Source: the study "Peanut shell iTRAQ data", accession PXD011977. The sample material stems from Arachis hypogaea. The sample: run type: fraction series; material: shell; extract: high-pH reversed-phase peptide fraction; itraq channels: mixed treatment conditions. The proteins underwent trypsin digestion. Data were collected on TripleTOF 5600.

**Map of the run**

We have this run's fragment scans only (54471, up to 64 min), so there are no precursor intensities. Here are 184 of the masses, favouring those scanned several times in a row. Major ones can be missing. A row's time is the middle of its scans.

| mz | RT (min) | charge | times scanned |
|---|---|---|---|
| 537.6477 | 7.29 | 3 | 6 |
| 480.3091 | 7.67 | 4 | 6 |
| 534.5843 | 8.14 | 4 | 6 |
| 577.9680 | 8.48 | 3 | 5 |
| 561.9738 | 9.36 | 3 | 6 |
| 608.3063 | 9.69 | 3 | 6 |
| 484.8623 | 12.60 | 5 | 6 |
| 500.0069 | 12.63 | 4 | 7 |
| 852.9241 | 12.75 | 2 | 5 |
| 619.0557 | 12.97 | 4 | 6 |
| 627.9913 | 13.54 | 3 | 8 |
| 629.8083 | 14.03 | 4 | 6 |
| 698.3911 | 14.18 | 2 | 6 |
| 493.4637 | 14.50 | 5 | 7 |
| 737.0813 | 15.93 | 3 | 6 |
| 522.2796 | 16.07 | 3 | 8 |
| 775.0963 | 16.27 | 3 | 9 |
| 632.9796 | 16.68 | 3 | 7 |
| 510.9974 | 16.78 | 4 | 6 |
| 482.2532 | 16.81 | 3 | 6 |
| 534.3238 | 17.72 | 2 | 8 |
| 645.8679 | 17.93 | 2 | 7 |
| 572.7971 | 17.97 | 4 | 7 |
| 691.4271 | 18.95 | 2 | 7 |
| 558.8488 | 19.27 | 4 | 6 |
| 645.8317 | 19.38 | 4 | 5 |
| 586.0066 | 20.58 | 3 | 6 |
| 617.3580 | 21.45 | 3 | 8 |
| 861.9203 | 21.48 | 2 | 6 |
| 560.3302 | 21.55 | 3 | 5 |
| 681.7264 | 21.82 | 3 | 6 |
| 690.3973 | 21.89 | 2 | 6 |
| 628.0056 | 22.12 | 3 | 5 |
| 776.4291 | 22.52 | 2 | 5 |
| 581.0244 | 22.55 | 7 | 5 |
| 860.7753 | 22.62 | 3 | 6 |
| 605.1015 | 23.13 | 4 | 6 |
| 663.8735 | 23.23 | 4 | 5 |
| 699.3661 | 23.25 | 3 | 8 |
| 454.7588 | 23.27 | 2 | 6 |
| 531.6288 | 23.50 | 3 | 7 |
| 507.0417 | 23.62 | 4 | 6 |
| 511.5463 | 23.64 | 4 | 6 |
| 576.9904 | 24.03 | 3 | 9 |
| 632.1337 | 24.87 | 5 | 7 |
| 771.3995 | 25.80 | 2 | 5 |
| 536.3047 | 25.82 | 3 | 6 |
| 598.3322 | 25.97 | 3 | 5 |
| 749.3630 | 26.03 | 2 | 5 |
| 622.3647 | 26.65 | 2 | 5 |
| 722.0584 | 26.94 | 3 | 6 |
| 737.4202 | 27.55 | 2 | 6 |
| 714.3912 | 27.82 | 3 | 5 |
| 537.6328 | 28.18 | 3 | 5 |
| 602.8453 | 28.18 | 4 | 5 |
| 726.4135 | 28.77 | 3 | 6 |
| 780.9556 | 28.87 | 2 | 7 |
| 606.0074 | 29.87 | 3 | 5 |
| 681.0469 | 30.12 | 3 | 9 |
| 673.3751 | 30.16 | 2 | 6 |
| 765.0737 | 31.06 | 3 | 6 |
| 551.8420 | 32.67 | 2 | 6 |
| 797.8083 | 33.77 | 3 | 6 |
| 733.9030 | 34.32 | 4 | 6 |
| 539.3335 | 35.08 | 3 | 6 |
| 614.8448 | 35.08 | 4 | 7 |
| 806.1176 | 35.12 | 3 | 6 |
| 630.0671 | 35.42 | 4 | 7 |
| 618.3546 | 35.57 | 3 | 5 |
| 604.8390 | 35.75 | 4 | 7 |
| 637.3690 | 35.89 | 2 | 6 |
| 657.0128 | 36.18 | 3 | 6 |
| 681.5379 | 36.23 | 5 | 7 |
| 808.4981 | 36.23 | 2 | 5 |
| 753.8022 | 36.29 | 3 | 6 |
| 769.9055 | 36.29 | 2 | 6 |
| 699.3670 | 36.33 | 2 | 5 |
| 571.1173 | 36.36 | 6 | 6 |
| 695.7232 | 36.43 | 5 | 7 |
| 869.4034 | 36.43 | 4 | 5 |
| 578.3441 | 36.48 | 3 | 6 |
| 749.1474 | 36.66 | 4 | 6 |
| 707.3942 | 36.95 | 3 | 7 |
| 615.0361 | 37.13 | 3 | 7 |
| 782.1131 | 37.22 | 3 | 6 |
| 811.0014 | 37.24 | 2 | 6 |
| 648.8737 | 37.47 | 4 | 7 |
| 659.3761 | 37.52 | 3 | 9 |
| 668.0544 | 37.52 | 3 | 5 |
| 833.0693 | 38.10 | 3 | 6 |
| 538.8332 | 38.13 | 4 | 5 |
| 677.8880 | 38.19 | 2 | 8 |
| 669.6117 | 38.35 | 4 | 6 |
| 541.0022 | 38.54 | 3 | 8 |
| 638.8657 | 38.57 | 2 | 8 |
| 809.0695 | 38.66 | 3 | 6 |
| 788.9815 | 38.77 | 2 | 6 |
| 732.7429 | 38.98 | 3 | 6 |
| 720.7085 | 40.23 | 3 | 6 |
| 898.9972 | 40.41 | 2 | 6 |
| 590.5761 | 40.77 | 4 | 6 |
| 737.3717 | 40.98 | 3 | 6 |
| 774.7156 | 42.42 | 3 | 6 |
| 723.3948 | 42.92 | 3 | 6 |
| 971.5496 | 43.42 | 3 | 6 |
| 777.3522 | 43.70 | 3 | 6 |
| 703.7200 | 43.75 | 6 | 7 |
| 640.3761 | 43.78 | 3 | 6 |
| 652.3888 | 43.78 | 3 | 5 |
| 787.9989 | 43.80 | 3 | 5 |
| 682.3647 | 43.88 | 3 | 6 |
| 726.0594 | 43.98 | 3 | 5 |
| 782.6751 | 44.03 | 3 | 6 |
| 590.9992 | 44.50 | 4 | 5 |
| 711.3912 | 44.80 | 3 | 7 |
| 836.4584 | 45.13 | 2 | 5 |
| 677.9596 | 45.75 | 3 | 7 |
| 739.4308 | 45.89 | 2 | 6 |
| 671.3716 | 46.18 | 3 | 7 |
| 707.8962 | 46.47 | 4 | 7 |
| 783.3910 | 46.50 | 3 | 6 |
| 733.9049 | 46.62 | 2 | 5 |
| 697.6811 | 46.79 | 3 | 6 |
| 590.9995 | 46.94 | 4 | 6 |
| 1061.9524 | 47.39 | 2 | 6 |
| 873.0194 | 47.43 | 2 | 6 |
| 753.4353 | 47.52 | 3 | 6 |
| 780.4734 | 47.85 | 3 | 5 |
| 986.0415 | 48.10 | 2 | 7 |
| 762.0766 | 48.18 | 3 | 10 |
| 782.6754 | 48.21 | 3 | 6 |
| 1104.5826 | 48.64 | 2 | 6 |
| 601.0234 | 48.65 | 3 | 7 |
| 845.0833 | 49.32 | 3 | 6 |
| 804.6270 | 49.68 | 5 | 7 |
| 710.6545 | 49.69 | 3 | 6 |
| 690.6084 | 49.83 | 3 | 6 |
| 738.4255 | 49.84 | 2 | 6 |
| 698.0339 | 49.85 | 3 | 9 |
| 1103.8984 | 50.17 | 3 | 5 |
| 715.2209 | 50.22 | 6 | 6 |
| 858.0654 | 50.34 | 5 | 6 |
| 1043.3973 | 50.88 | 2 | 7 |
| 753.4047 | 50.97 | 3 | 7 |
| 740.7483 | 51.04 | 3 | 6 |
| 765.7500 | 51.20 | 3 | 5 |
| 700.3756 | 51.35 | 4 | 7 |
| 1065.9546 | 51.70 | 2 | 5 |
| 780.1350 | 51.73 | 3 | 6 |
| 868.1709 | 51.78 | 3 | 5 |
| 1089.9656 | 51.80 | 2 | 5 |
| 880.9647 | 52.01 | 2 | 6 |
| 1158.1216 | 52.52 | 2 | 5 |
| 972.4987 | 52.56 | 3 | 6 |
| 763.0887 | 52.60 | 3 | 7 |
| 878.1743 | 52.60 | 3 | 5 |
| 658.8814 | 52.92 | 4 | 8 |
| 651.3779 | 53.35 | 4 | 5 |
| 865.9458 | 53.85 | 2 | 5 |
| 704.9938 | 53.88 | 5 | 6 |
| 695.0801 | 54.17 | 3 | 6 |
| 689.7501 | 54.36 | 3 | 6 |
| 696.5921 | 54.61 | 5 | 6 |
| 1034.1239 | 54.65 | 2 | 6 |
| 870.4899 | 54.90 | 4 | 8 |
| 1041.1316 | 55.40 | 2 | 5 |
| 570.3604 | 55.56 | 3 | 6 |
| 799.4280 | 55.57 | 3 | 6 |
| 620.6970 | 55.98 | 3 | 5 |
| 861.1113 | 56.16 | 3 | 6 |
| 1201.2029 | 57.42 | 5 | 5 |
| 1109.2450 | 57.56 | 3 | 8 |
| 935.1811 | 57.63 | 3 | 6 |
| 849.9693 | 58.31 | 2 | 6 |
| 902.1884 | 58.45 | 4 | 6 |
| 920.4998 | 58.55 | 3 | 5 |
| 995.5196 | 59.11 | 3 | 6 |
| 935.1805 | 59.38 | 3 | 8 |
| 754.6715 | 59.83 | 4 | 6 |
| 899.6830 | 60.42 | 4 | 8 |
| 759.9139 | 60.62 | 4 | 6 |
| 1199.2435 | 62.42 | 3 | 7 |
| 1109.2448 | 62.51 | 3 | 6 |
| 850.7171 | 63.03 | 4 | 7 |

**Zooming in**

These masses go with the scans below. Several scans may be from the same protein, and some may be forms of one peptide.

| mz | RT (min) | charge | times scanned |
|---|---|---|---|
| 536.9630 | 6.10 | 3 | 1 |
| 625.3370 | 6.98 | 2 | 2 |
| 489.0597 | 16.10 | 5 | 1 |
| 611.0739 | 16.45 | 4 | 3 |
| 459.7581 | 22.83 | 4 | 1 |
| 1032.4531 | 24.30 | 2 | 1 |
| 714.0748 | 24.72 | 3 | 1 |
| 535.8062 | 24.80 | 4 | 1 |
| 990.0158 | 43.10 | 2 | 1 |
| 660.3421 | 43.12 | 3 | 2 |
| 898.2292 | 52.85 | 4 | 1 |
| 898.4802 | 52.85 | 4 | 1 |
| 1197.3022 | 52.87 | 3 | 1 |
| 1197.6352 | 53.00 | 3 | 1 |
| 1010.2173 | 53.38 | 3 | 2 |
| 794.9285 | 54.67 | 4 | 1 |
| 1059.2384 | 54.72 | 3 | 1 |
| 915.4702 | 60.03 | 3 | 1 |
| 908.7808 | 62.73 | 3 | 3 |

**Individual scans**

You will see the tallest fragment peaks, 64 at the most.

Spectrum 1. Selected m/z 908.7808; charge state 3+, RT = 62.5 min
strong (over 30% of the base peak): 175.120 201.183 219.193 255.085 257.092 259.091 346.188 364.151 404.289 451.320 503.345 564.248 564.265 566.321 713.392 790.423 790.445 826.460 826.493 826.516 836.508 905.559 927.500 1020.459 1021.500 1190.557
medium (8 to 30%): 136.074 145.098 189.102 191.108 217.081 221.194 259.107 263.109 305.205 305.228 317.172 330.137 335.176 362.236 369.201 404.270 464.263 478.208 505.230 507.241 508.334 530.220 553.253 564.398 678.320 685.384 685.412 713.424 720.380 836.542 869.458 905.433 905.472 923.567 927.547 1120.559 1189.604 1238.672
Sequences that fit:
1) (+304.21)-GFGFITFDSEEAVDDLLSMGNR - 90%
From: RRM domain-containing protein (Ahy_B05g074493, A0A444YZ31)
Ions assigned: y1 at 175.12, y3 at 346.19, b1 at 362.24, y5 at 564.25, b3 at 566.32, b4 at 713.39, y7 at 790.42, y8 at 905.43, y9 at 1020.46, b8 at 1189.60

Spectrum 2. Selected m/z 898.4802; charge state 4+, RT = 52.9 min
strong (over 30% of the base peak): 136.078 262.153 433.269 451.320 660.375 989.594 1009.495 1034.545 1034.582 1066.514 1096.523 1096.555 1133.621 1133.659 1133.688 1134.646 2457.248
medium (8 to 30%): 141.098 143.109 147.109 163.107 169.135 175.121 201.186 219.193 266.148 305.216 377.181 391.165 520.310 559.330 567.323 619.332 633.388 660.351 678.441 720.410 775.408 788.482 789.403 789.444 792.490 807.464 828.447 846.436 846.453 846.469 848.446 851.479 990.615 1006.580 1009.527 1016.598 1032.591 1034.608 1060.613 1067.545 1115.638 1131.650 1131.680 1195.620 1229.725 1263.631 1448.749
Sequences that fit:
1) (+304.21)-QSLSSLNVPPAPITPDYGGPVVSYADGILDSR selected as M+1 - 99%
From: a variant or close relative of Peptidase S9 prolyl oligopeptidase catalytic domain-containing protein (Ahy_B01g052354, A0A445APC2)
Ions assigned: imm Y at 136.08, y1 at 175.12, y2 at 262.15, cleaved tag at 305.22, y3 at 377.18, b1 at 433.27, b2 at 520.31, b3 at 633.39, y6 at 660.38, b4 at 720.41, y7 at 775.41, b5-H2O at 789.44, b5 at 807.46, y8 at 846.44, y9 at 1009.50, b7 at 1034.58, y10 at 1096.52, y21^2 at 1096.56, b8-H2O at 1115.64, b8 at 1133.66, y11 at 1195.62, y14 at 1448.75, y24 at 2457.25

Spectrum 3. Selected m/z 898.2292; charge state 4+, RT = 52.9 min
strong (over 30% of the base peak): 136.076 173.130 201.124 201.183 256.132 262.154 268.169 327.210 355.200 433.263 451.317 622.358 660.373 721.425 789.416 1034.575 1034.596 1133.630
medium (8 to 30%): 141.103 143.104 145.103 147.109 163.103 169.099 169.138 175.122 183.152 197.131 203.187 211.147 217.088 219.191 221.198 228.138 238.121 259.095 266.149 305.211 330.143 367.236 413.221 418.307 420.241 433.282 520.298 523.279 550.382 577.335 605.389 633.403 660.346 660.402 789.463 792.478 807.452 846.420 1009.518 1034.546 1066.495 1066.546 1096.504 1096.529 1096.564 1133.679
Sequences that fit:
1) (+304.21)-QSLSSLNVPPAPITPDYGGPVVSYADGILDSR - 90%
From: a variant or close relative of Peptidase S9 prolyl oligopeptidase catalytic domain-containing protein (Ahy_B01g052354, A0A445APC2)
Ions assigned: imm Y at 136.08, y1 at 175.12, y2 at 262.15, int. PPA at 266.15, cleaved tag at 305.21, b1 at 433.26, b2 at 520.30, int. PPAPIT at 577.34, a3 at 605.39, y6 at 660.37, b5 at 807.45, y8 at 846.42, b7 at 1034.58, y10 at 1096.53, y21^2 at 1096.56, b8 at 1133.63

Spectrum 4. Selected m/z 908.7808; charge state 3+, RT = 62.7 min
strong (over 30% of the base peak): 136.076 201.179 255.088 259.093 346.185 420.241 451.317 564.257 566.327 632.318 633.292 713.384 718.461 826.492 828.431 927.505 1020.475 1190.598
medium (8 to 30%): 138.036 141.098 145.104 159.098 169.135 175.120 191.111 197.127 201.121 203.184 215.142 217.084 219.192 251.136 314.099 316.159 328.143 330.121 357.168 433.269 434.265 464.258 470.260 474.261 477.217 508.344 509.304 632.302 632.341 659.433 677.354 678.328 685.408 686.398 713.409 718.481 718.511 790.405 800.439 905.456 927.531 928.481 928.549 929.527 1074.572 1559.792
Same precursor as scan 1 and at about the same time. Shared peaks include that scan's b3, b4, y1, y3, y5 and y9.
Sequences that fit:
1) (+304.21)-GFGFITFDSEEAVDDLLSMGNR - 99%
From: RRM domain-containing protein (Ahy_B05g074493, A0A444YZ31)
Ions assigned: y1 at 175.12, y3 at 346.19, y4 at 477.22, b2 at 509.30, y5 at 564.26, b3 at 566.33, b4 at 713.38, b5 at 826.49, y8 at 905.46, b6 at 927.53, y9 at 1020.48, b7 at 1074.57, y11 at 1190.60

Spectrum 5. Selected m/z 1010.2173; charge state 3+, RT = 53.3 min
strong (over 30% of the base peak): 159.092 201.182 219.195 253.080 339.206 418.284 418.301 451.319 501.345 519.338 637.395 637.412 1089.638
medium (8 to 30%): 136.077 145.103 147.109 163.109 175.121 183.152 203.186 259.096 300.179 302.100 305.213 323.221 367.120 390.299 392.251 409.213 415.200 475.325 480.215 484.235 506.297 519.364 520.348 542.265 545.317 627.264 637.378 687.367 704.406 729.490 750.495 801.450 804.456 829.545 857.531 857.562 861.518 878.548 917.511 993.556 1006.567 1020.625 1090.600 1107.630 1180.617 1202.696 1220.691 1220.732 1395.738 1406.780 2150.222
Sequences that fit:
1) (+304.21)-LTPLQYSLWLDSQGEDQIWK(+304.21) - 99%
From: Conserved oligomeric Golgi complex subunit 5 (Ahy_A07g031409, A0A445C3T7)
Ions assigned: imm Y at 136.08, imm W at 159.09, int. GED at 302.10, cleaved tag at 305.21, a1 at 390.30, int. WLD at 415.20, b1 at 418.30, y1 at 451.32, b2 at 519.34, y2 at 637.40, b4 at 729.49, y3 at 750.50, a5 at 829.55, b5 at 857.53, y4-NH3 at 861.52, y4 at 878.55, y5 at 993.56, b7-H2O at 1089.64, b7-NH3 at 1090.60, b7 at 1107.63, b8-H2O at 1202.70, b8 at 1220.73, b9 at 1406.78

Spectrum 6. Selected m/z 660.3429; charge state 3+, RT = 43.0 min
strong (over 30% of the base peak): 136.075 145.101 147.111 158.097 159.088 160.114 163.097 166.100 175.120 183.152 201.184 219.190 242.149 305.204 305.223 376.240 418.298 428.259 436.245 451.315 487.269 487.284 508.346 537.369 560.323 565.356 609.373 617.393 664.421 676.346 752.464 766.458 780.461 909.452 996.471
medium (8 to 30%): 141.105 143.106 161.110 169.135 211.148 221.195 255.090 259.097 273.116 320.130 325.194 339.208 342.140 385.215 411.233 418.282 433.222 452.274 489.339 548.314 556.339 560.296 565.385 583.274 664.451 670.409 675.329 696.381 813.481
Sequences that fit:
1) (+304.21)-LFVFGDSYADTGNIR - 99%
From: GDSL esterase/lipase (Ahy_A06g028133, A0A445CQG8)
Ions assigned: imm Y at 136.08, y1 at 175.12, y3-NH3 at 385.22, b1 at 418.30, a2 at 537.37, y5 at 560.32, b2 at 565.36, b3 at 664.42, y6 at 675.33, y8 at 909.45, y9 at 996.47

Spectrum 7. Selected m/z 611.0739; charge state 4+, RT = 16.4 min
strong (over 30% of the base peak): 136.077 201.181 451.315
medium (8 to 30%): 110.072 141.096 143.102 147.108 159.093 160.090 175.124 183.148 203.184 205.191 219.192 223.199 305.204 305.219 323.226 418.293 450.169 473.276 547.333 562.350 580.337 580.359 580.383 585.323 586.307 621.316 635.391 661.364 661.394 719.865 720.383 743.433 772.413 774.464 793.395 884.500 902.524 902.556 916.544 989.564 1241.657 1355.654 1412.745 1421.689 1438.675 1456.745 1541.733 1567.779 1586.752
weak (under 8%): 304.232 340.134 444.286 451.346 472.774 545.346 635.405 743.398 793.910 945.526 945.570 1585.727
Sequences that fit:
1) (+304.21)-IENLQSHDNTEIYEK(+304.21) - 99%
From: IBB domain-containing protein (Ahy_A09g044801, A0A445BKU3)
Ions assigned: imm H at 110.07, imm Y at 136.08, b1 at 418.29, y1 at 451.32, b2 at 547.33, y2-H2O at 562.35, y2 at 580.36, b8^2 at 621.32, b3 at 661.39, b10-H2O^2 at 719.87, y3 at 743.43, b4 at 774.46, b11^2 at 793.40, b5-H2O at 884.50, b5 at 902.52, b6 at 989.56, b8 at 1241.66, b10 at 1456.75, b11-H2O at 1567.78

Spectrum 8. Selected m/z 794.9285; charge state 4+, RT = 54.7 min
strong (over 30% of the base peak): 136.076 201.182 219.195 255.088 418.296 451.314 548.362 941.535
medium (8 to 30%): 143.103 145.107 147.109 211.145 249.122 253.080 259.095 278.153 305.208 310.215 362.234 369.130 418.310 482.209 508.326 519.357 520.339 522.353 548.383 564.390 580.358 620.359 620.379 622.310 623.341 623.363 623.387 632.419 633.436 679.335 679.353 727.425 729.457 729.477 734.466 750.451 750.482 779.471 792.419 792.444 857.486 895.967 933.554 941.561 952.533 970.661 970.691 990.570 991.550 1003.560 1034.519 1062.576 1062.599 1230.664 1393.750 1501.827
Sequences that fit:
1) (+304.21)-GMEGLNQAEVGTGLQVFYNLGELK(+304.21) selected as M+1 - 70%
2) (+304.21)-GMEGLNQAEVGTGLQVFYN(+0.98)LGELK(+304.21) - 15%
3) something unlisted - 15%
From: Conserved oligomeric Golgi complex subunit 5 (Ahy_A07g031409, A0A445C3T7)
Ions assigned (top candidate): imm Y at 136.08, cleaved tag at 305.21, b1 at 362.23, y1 at 451.31, b3 at 622.31, b4 at 679.34, b5 at 792.42, b7 at 1034.52, y17-H2O^2 at 1062.58

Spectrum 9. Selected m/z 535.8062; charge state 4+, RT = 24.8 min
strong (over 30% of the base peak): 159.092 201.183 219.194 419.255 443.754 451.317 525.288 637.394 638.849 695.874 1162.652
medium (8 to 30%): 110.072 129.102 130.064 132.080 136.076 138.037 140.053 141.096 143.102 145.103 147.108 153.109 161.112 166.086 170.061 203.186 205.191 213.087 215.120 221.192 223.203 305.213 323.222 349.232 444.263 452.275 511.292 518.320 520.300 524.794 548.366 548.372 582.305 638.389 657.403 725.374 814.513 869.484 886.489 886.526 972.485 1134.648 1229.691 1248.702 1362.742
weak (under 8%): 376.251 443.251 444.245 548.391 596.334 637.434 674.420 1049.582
Sequences that fit:
1) (+304.21)-NVRPDYLNNIWK(+304.21) - 99%
From: Superoxide dismutase (Ahy_B10g104164, A0A444X4W6)
Ions assigned: imm Y at 136.08, imm W at 159.09, int. PD at 213.09, cleaved tag at 305.21, b1 at 419.26, b5^2 at 443.75, y1 at 451.32, b2 at 518.32, b6^2 at 525.29, y2 at 637.39, b8^2 at 638.85, b3-NH3 at 657.40, b3 at 674.42, b9^2 at 695.87, y9-NH3^2 at 725.37, b5-NH3 at 869.48, b5 at 886.49, b6 at 1049.58, a7 at 1134.65, b7 at 1162.65

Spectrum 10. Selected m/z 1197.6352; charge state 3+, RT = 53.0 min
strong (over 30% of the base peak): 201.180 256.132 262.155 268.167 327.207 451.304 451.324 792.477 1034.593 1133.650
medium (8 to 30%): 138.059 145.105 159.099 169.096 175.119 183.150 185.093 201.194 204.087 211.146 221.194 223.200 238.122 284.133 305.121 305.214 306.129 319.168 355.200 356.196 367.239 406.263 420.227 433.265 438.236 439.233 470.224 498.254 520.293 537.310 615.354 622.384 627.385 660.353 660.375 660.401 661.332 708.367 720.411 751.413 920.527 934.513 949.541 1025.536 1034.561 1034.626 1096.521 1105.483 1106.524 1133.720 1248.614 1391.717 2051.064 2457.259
Sequences that fit:
1) (+304.21)-QSLSSLNVPPAPITPDYGGPVVSYADGILDSR selected as M+1 - 90%
From: a variant or close relative of Peptidase S9 prolyl oligopeptidase catalytic domain-containing protein (Ahy_B01g052354, A0A445APC2)
Ions assigned: y1 at 175.12, y2 at 262.16, cleaved tag at 305.21, b1 at 433.27, b2 at 520.29, y6 at 660.38, b4 at 720.41, b6 at 920.53, b7 at 1034.59, y10 at 1096.52, b8 at 1133.65, y13 at 1391.72, y24 at 2457.26

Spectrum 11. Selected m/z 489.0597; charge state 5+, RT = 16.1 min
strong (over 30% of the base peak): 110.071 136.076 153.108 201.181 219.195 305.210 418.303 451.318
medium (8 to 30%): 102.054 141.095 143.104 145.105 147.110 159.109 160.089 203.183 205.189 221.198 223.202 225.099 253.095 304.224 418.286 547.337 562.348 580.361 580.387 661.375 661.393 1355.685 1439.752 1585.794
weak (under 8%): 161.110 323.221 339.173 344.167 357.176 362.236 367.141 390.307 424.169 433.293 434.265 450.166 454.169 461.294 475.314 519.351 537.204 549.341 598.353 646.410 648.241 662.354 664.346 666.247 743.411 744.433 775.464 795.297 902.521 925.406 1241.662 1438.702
The same neutral mass as scan 7, in a different charge state and at about the same time. The peaks in common include scan 7's b1, b2, b5, b8, y1 and y2.
Sequences that fit:
1) (+304.21)-IENLQSHDNTEIYEK(+304.21) - 99%
From: IBB domain-containing protein (Ahy_A09g044801, A0A445BKU3)
Ions assigned: imm E at 102.05, imm H at 110.07, imm Y at 136.08, int. SH at 225.10, int. HD at 253.10, cleaved tag at 305.21, int. ENL at 357.18, a1 at 390.31, b1 at 418.30, y1 at 451.32, int. SHDN at 454.17, a2 at 519.35, b2 at 547.34, y2-H2O at 562.35, y2 at 580.36, b3 at 661.38, y3 at 743.41, b5 at 902.52, b8 at 1241.66, b9 at 1355.69, b10-H2O at 1438.70, b11 at 1585.79

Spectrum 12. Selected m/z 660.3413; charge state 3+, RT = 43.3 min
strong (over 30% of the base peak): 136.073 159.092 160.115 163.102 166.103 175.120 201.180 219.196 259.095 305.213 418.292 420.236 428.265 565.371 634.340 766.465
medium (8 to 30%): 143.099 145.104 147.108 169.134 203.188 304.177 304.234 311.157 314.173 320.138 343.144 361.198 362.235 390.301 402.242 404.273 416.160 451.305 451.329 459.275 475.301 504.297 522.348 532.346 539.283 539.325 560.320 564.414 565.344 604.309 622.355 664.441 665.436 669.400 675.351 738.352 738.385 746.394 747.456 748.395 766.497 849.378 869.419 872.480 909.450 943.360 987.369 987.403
The same precursor as scan 6 and at about the same time. Recurring here: that scan's b1, y1, y5 and y8.
Sequences that fit:
1) (+304.21)-LFVFGDSYADTGNIR - 99%
From: GDSL esterase/lipase (Ahy_A06g028133, A0A445CQG8)
Ions assigned: imm Y at 136.07, y1 at 175.12, cleaved tag at 305.21, a1 at 390.30, y3 at 402.24, b1 at 418.29, y4 at 459.28, y5 at 560.32, b2 at 565.37, b3 at 664.44, y6 at 675.35, y7 at 746.39, y8 at 909.45

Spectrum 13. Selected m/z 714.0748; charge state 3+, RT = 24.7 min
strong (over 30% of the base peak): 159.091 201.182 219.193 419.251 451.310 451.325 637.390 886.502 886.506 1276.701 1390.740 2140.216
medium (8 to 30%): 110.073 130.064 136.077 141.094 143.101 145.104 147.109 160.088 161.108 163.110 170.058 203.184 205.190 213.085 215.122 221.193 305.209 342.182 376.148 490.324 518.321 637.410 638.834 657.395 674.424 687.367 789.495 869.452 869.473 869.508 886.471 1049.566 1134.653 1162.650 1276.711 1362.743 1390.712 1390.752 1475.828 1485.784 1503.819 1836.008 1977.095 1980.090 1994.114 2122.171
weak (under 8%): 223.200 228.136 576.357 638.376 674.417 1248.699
Same neutral mass as scan 9, at another charge and at about the same time. Shared peaks include scan 9's b1, b2, b3, b5, b6, b7, y1 and y2.
Sequences that fit:
1) (+304.21)-NVRPDYLNNIWK(+304.21) - 99%
From: Superoxide dismutase (Ahy_B10g104164, A0A444X4W6)
Ions assigned: imm Y at 136.08, imm W at 159.09, int. PDY at 376.15, b1 at 419.25, y1 at 451.33, a2 at 490.32, b2 at 518.32, y2 at 637.39, b3-NH3 at 657.40, b3 at 674.42, b9-NH3^2 at 687.37, b5-NH3 at 869.47, b5 at 886.51, b6 at 1049.57, a7 at 1134.65, b7 at 1162.65, a8 at 1248.70, b8 at 1276.70, a9 at 1362.74, b9 at 1390.74, a10 at 1475.83, b10-H2O at 1485.78, b10 at 1503.82, parent at 2140.22

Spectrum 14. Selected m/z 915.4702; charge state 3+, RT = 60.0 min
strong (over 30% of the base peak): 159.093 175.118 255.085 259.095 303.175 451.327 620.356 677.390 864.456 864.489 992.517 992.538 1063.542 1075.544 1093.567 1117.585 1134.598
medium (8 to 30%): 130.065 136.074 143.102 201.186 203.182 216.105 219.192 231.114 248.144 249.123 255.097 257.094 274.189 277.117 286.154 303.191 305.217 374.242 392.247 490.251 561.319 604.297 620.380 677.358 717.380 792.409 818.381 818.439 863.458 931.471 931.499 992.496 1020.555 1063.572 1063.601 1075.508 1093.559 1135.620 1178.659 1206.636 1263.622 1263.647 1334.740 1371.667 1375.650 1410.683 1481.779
Sequences that fit:
1) (+304.21)-SLDGWETLQFEAAQFINSEVR - 99%
From: DNA-directed RNA polymerase subunit (Ahy_B03g068453, A0A445A9R3)
Ions assigned: imm W at 159.09, y1 at 175.12, y2 at 274.19, b1 at 392.25, y5 at 604.30, b3 at 620.36, b4 at 677.39, y6 at 717.38, b5 at 863.46, y7 at 864.46, b6 at 992.50, y8 at 992.52, y9 at 1063.54, b7-H2O at 1075.54, b7 at 1093.56, y10-NH3 at 1117.59, y10 at 1134.60, b8 at 1206.64, y11 at 1263.62, y12 at 1410.68, b10 at 1481.78

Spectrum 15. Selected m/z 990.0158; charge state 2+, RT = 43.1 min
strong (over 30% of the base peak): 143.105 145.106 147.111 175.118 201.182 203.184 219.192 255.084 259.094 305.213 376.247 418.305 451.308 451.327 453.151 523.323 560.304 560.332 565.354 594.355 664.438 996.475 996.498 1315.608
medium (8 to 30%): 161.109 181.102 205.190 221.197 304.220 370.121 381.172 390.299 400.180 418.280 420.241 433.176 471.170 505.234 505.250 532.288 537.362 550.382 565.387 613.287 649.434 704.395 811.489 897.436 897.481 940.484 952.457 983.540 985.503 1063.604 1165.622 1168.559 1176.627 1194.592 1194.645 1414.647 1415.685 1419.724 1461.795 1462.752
The same neutral mass as scan 6, in a different charge state and at about the same time. The peaks in common include scan 6's b1, b2, y1 and y9.
Sequences that fit:
1) (+304.21)-LFVFGDSYADTGNIR - 99%
From: GDSL esterase/lipase (Ahy_A06g028133, A0A445CQG8)
Ions assigned: y1 at 175.12, cleaved tag at 305.21, a1 at 390.30, b1 at 418.31, a2 at 537.36, y5 at 560.30, b2 at 565.35, b3 at 664.44, b4 at 811.49, b6 at 983.54, y9 at 996.48, y12 at 1315.61, y13 at 1414.65, b10 at 1419.72

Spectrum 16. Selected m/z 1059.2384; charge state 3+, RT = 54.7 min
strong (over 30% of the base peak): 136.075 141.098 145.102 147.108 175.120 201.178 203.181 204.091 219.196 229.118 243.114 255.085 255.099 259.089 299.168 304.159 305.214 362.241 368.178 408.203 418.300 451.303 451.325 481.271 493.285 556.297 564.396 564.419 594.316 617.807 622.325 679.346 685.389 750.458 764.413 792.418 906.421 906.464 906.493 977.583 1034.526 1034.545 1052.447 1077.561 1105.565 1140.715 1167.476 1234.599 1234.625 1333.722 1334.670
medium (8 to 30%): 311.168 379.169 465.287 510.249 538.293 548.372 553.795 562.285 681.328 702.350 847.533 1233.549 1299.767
Sequences that fit:
1) (+304.21)-GMEGLNQAEVGTGLQVFYNLGELK(+304.21) - 99%
From: Conserved oligomeric Golgi complex subunit 5 (Ahy_A07g031409, A0A445C3T7)
Ions assigned: imm Y at 136.08, cleaved tag at 305.21, b1 at 362.24, y1 at 451.33, a2 at 465.29, y2 at 564.40, a3 at 594.32, b3 at 622.33, b4 at 679.35, y9-NH3^2 at 685.39, y4 at 750.46, b5 at 792.42, b6 at 906.46, y6 at 977.58, b7 at 1034.53, a8 at 1077.56, b8 at 1105.57, b9 at 1234.60, y22-NH3^2 at 1333.72

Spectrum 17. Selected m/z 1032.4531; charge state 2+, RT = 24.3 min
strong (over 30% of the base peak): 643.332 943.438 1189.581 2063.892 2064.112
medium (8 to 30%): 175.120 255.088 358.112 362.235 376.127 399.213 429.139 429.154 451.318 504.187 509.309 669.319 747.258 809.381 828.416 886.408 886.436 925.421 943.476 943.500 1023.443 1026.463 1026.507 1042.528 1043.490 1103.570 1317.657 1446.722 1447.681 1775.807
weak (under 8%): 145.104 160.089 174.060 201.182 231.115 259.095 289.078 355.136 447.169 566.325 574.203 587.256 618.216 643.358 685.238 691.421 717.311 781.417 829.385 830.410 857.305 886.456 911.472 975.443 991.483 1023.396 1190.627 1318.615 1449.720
Sequences that fit:
1) (+42.01)-MDSAGNEQFVGGGEPFSHR - 99%
From: RRM domain-containing protein (Ahy_B05g074493, A0A444YZ31)
Ions assigned: b1 at 174.06, y1 at 175.12, b3-H2O at 358.11, y3 at 399.21, b4-H2O at 429.14, b6 at 618.22, y5 at 643.33, b7 at 747.26, y15^2 at 809.38, y7 at 829.39, b8-H2O at 857.31, y8 at 886.41, y9-H2O at 925.42, y9 at 943.44, parent-H2O^2 at 1023.44, y11 at 1189.58, y12 at 1317.66, y17 at 1775.81, parent at 2063.89

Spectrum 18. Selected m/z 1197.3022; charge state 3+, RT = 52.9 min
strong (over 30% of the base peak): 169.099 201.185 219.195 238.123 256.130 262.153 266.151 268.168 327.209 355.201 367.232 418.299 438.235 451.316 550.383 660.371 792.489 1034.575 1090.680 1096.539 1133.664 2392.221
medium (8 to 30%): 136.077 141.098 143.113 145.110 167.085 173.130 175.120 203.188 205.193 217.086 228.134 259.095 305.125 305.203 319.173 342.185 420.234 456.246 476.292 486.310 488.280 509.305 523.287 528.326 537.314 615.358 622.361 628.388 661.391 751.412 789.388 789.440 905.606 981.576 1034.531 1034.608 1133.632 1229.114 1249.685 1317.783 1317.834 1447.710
Same neutral mass as scan 3, in a different charge state and at about the same time. The peaks in common include that scan's b7, b8, y1, y2, y6 and y10.
Sequences that fit:
1) (+304.21)-QSLSSLNVPPAPITPDYGGPVVSYADGILDSR - 60%
2) something unlisted - 40%
From: a variant or close relative of Peptidase S9 prolyl oligopeptidase catalytic domain-containing protein (Ahy_B01g052354, A0A445APC2), if the peptide is right
Ions assigned: imm Y at 136.08, y1 at 175.12, y2 at 262.15, y6 at 660.37, b5-H2O at 789.44, b7 at 1034.58, y10 at 1096.54, b8 at 1133.63, y24^2 at 1229.11

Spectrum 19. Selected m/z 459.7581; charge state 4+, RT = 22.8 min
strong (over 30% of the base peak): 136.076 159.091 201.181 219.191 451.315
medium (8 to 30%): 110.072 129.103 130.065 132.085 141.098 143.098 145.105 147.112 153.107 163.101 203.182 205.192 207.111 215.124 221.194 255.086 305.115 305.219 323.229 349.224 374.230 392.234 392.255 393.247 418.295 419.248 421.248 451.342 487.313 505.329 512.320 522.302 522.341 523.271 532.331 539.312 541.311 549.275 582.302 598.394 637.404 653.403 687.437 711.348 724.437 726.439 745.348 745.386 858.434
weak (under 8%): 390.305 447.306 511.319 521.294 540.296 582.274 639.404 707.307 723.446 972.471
Against scan 9, the neutral mass is about 304.19 Da lighter. The peaks in common include that scan's y1 and y2. Moved by the same mass: scan 9's b5 to 582.30.
Sequences that fit:
1) NVRPDYLNNIWK(+304.21) - 99%
From: Superoxide dismutase (Ahy_B10g104164, A0A444X4W6)
Ions assigned: imm Y at 136.08, imm W at 159.09, y1 at 451.32, b5 at 582.30, y2 at 637.40, b6 at 745.35, b7 at 858.43, b8 at 972.47

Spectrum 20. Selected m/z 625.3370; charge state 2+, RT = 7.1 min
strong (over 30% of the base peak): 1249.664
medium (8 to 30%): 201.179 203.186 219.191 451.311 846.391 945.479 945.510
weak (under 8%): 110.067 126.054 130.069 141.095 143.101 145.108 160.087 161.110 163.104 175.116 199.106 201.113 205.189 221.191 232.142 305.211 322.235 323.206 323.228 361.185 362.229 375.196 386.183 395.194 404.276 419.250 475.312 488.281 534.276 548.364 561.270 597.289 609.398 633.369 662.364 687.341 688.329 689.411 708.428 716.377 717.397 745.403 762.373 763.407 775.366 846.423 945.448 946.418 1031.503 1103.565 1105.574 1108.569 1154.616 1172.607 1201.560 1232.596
Sequences that fit:
1) (+304.21)-VAVDAEEGR - 90%
From: IBB domain-containing protein (Ahy_A09g044801, A0A445BKU3)
Ions assigned: y1 at 175.12, y2 at 232.14, cleaved tag at 305.21, y3 at 361.19, b1 at 404.28, b2 at 475.31, y5 at 561.27, b4 at 689.41, y7 at 775.37, y8 at 846.39, parent at 1249.66

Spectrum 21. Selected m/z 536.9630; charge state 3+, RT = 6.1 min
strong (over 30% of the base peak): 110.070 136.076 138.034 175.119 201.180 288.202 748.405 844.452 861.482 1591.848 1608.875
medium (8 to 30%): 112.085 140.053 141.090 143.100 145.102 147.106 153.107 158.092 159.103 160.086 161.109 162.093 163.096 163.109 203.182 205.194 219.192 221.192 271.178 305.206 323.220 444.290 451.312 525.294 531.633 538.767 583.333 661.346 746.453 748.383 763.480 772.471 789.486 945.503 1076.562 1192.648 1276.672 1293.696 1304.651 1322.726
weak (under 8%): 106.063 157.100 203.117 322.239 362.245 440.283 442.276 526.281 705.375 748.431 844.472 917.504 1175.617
Sequences that fit:
1) (+304.21)-RREDTMVEIR - 99%
From: IBB domain-containing protein (Ahy_A09g044801, A0A445BKU3)
Ions assigned: y1-NH3 at 158.09, y1 at 175.12, y2-NH3 at 271.18, y2 at 288.20, b6-NH3^2 at 538.77, b8^2 at 661.35, b3 at 746.45, y6 at 748.41, b4-NH3 at 844.45, b4 at 861.48, b5-NH3 at 945.50, b6-NH3 at 1076.56, b7-NH3 at 1175.62, b7 at 1192.65, b8-NH3 at 1304.65, parent at 1608.88

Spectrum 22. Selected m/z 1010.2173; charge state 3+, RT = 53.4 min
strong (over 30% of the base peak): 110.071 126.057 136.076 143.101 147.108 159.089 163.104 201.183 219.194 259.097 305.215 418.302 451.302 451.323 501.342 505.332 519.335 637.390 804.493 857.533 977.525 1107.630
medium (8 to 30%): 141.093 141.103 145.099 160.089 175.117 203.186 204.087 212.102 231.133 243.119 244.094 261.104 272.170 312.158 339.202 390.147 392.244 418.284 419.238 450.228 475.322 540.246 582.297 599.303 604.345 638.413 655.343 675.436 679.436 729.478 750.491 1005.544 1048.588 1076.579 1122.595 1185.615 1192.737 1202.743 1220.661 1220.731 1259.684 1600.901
Same precursor as scan 5 and at about the same time. Shared peaks include scan 5's b2, b4, b5, b7, b8, y1, y2 and y3.
Sequences that fit:
1) (+304.21)-LTPLQYSLWLDSQGEDQIWK(+304.21) - 99%
From: Conserved oligomeric Golgi complex subunit 5 (Ahy_A07g031409, A0A445C3T7)
Ions assigned: imm Y at 136.08, imm W at 159.09, int. PLQ at 339.20, b1 at 418.30, y1 at 451.32, b2-H2O at 501.34, b2 at 519.34, y2 at 637.39, b4 at 729.48, y3 at 750.49, b5 at 857.53, b7 at 1107.63, y6 at 1122.60, b8 at 1220.73

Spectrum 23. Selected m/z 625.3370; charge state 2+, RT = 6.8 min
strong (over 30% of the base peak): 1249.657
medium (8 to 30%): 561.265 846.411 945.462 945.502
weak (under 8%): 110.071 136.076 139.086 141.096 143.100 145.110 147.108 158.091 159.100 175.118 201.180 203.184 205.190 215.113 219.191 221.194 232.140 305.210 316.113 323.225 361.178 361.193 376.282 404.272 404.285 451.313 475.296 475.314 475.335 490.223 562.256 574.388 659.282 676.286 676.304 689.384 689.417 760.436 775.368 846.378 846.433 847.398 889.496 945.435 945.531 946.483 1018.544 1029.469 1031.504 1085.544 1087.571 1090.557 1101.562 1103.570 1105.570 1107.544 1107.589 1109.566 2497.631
The same precursor as scan 20 and at about the same time. Shared peaks include that scan's b1, b2, b4, y1, y2, y3, y5 and y7.
Sequences that fit:
1) (+304.21)-VAVDAEEGR - 99%
From: IBB domain-containing protein (Ahy_A09g044801, A0A445BKU3)
Ions assigned: y1-NH3 at 158.09, y1 at 175.12, y2-NH3 at 215.11, y2 at 232.14, int. DAE at 316.11, y3 at 361.18, a1 at 376.28, b1 at 404.29, b2 at 475.31, y4 at 490.22, y5 at 561.27, b3 at 574.39, y6 at 676.29, b4 at 689.42, b5 at 760.44, y7 at 775.37, y8 at 846.41, b6 at 889.50, b7 at 1018.54

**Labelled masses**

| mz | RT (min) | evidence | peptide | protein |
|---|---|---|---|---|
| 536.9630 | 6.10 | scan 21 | (+304.21)-RREDTMVEIR | IBB domain-containing protein (A0A445BKU3) |
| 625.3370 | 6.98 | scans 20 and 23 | (+304.21)-VAVDAEEGR | IBB domain-containing protein (A0A445BKU3) |
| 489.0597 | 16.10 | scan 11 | (+304.21)-IENLQSHDNTEIYEK(+304.21) | IBB domain-containing protein (A0A445BKU3) |
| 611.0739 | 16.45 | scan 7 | (+304.21)-IENLQSHDNTEIYEK(+304.21) | IBB domain-containing protein (A0A445BKU3) |
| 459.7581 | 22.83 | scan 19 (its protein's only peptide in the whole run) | NVRPDYLNNIWK(+304.21) | Superoxide dismutase (A0A444X4W6) (rests on one peptide) |
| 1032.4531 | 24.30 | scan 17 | (+42.01)-MDSAGNEQFVGGGEPFSHR | RRM domain-containing protein (A0A444YZ31) |
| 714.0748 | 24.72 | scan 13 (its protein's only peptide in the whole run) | (+304.21)-NVRPDYLNNIWK(+304.21) | Superoxide dismutase (A0A444X4W6) (rests on one peptide) |
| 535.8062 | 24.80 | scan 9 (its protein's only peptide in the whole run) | (+304.21)-NVRPDYLNNIWK(+304.21) | Superoxide dismutase (A0A444X4W6) (rests on one peptide) |
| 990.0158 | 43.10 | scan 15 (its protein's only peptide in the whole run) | (+304.21)-LFVFGDSYADTGNIR | GDSL esterase/lipase (A0A445CQG8) (rests on one peptide) |
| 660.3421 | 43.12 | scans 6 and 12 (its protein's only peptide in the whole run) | (+304.21)-LFVFGDSYADTGNIR | GDSL esterase/lipase (A0A445CQG8) (rests on one peptide) |
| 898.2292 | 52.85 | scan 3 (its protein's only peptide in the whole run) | (+304.21)-QSLSSLNVPPAPITPDYGGPVVSYADGILDSR | a variant or close relative of Peptidase S9 prolyl oligopeptidase catalytic domain-containing protein (A0A445APC2) (rests on one peptide) |
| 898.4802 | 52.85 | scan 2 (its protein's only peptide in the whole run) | (+304.21)-QSLSSLNVPPAPITPDYGGPVVSYADGILDSR selected as M+1 | a variant or close relative of Peptidase S9 prolyl oligopeptidase catalytic domain-containing protein (A0A445APC2) (rests on one peptide) |
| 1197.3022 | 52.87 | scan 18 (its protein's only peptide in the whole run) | (+304.21)-QSLSSLNVPPAPITPDYGGPVVSYADGILDSR (uncertain) | a variant or close relative of Peptidase S9 prolyl oligopeptidase catalytic domain-containing protein (A0A445APC2), if the peptide is right (rests on one peptide) |
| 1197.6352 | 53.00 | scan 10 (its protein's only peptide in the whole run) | (+304.21)-QSLSSLNVPPAPITPDYGGPVVSYADGILDSR selected as M+1 | a variant or close relative of Peptidase S9 prolyl oligopeptidase catalytic domain-containing protein (A0A445APC2) (rests on one peptide) |
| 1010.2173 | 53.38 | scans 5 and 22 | (+304.21)-LTPLQYSLWLDSQGEDQIWK(+304.21) | Conserved oligomeric Golgi complex subunit 5 (A0A445C3T7) |
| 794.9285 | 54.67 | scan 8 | (+304.21)-GMEGLNQAEVGTGLQVFYNLGELK(+304.21) selected as M+1 (uncertain) | Conserved oligomeric Golgi complex subunit 5 (A0A445C3T7) |
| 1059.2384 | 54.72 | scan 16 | (+304.21)-GMEGLNQAEVGTGLQVFYNLGELK(+304.21) | Conserved oligomeric Golgi complex subunit 5 (A0A445C3T7) |
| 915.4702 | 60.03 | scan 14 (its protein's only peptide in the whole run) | (+304.21)-SLDGWETLQFEAAQFINSEVR | DNA-directed RNA polymerase subunit (A0A445A9R3) (rests on one peptide) |
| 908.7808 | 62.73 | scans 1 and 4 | (+304.21)-GFGFITFDSEEAVDDLLSMGNR | RRM domain-containing protein (A0A444YZ31) |

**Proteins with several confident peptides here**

- Scans 1, 4 and 17: 2 peptides of RRM domain-containing protein (Ahy_B05g074493, A0A444YZ31). These scans cover residues 2220-2238 and 2504-2525 of its 2881 residues.
- Scans 5, 8, 16 and 22: 2 peptides of Conserved oligomeric Golgi complex subunit 5 (Ahy_A07g031409, A0A445C3T7). These scans cover residues 250-273 and 783-802 of its 847 residues.
- Scans 7, 11, 20, 21 and 23: 3 peptides of IBB domain-containing protein (Ahy_A09g044801, A0A445BKU3). These scans cover residues 20-28, 30-39 and 473-487 of its 1183 residues.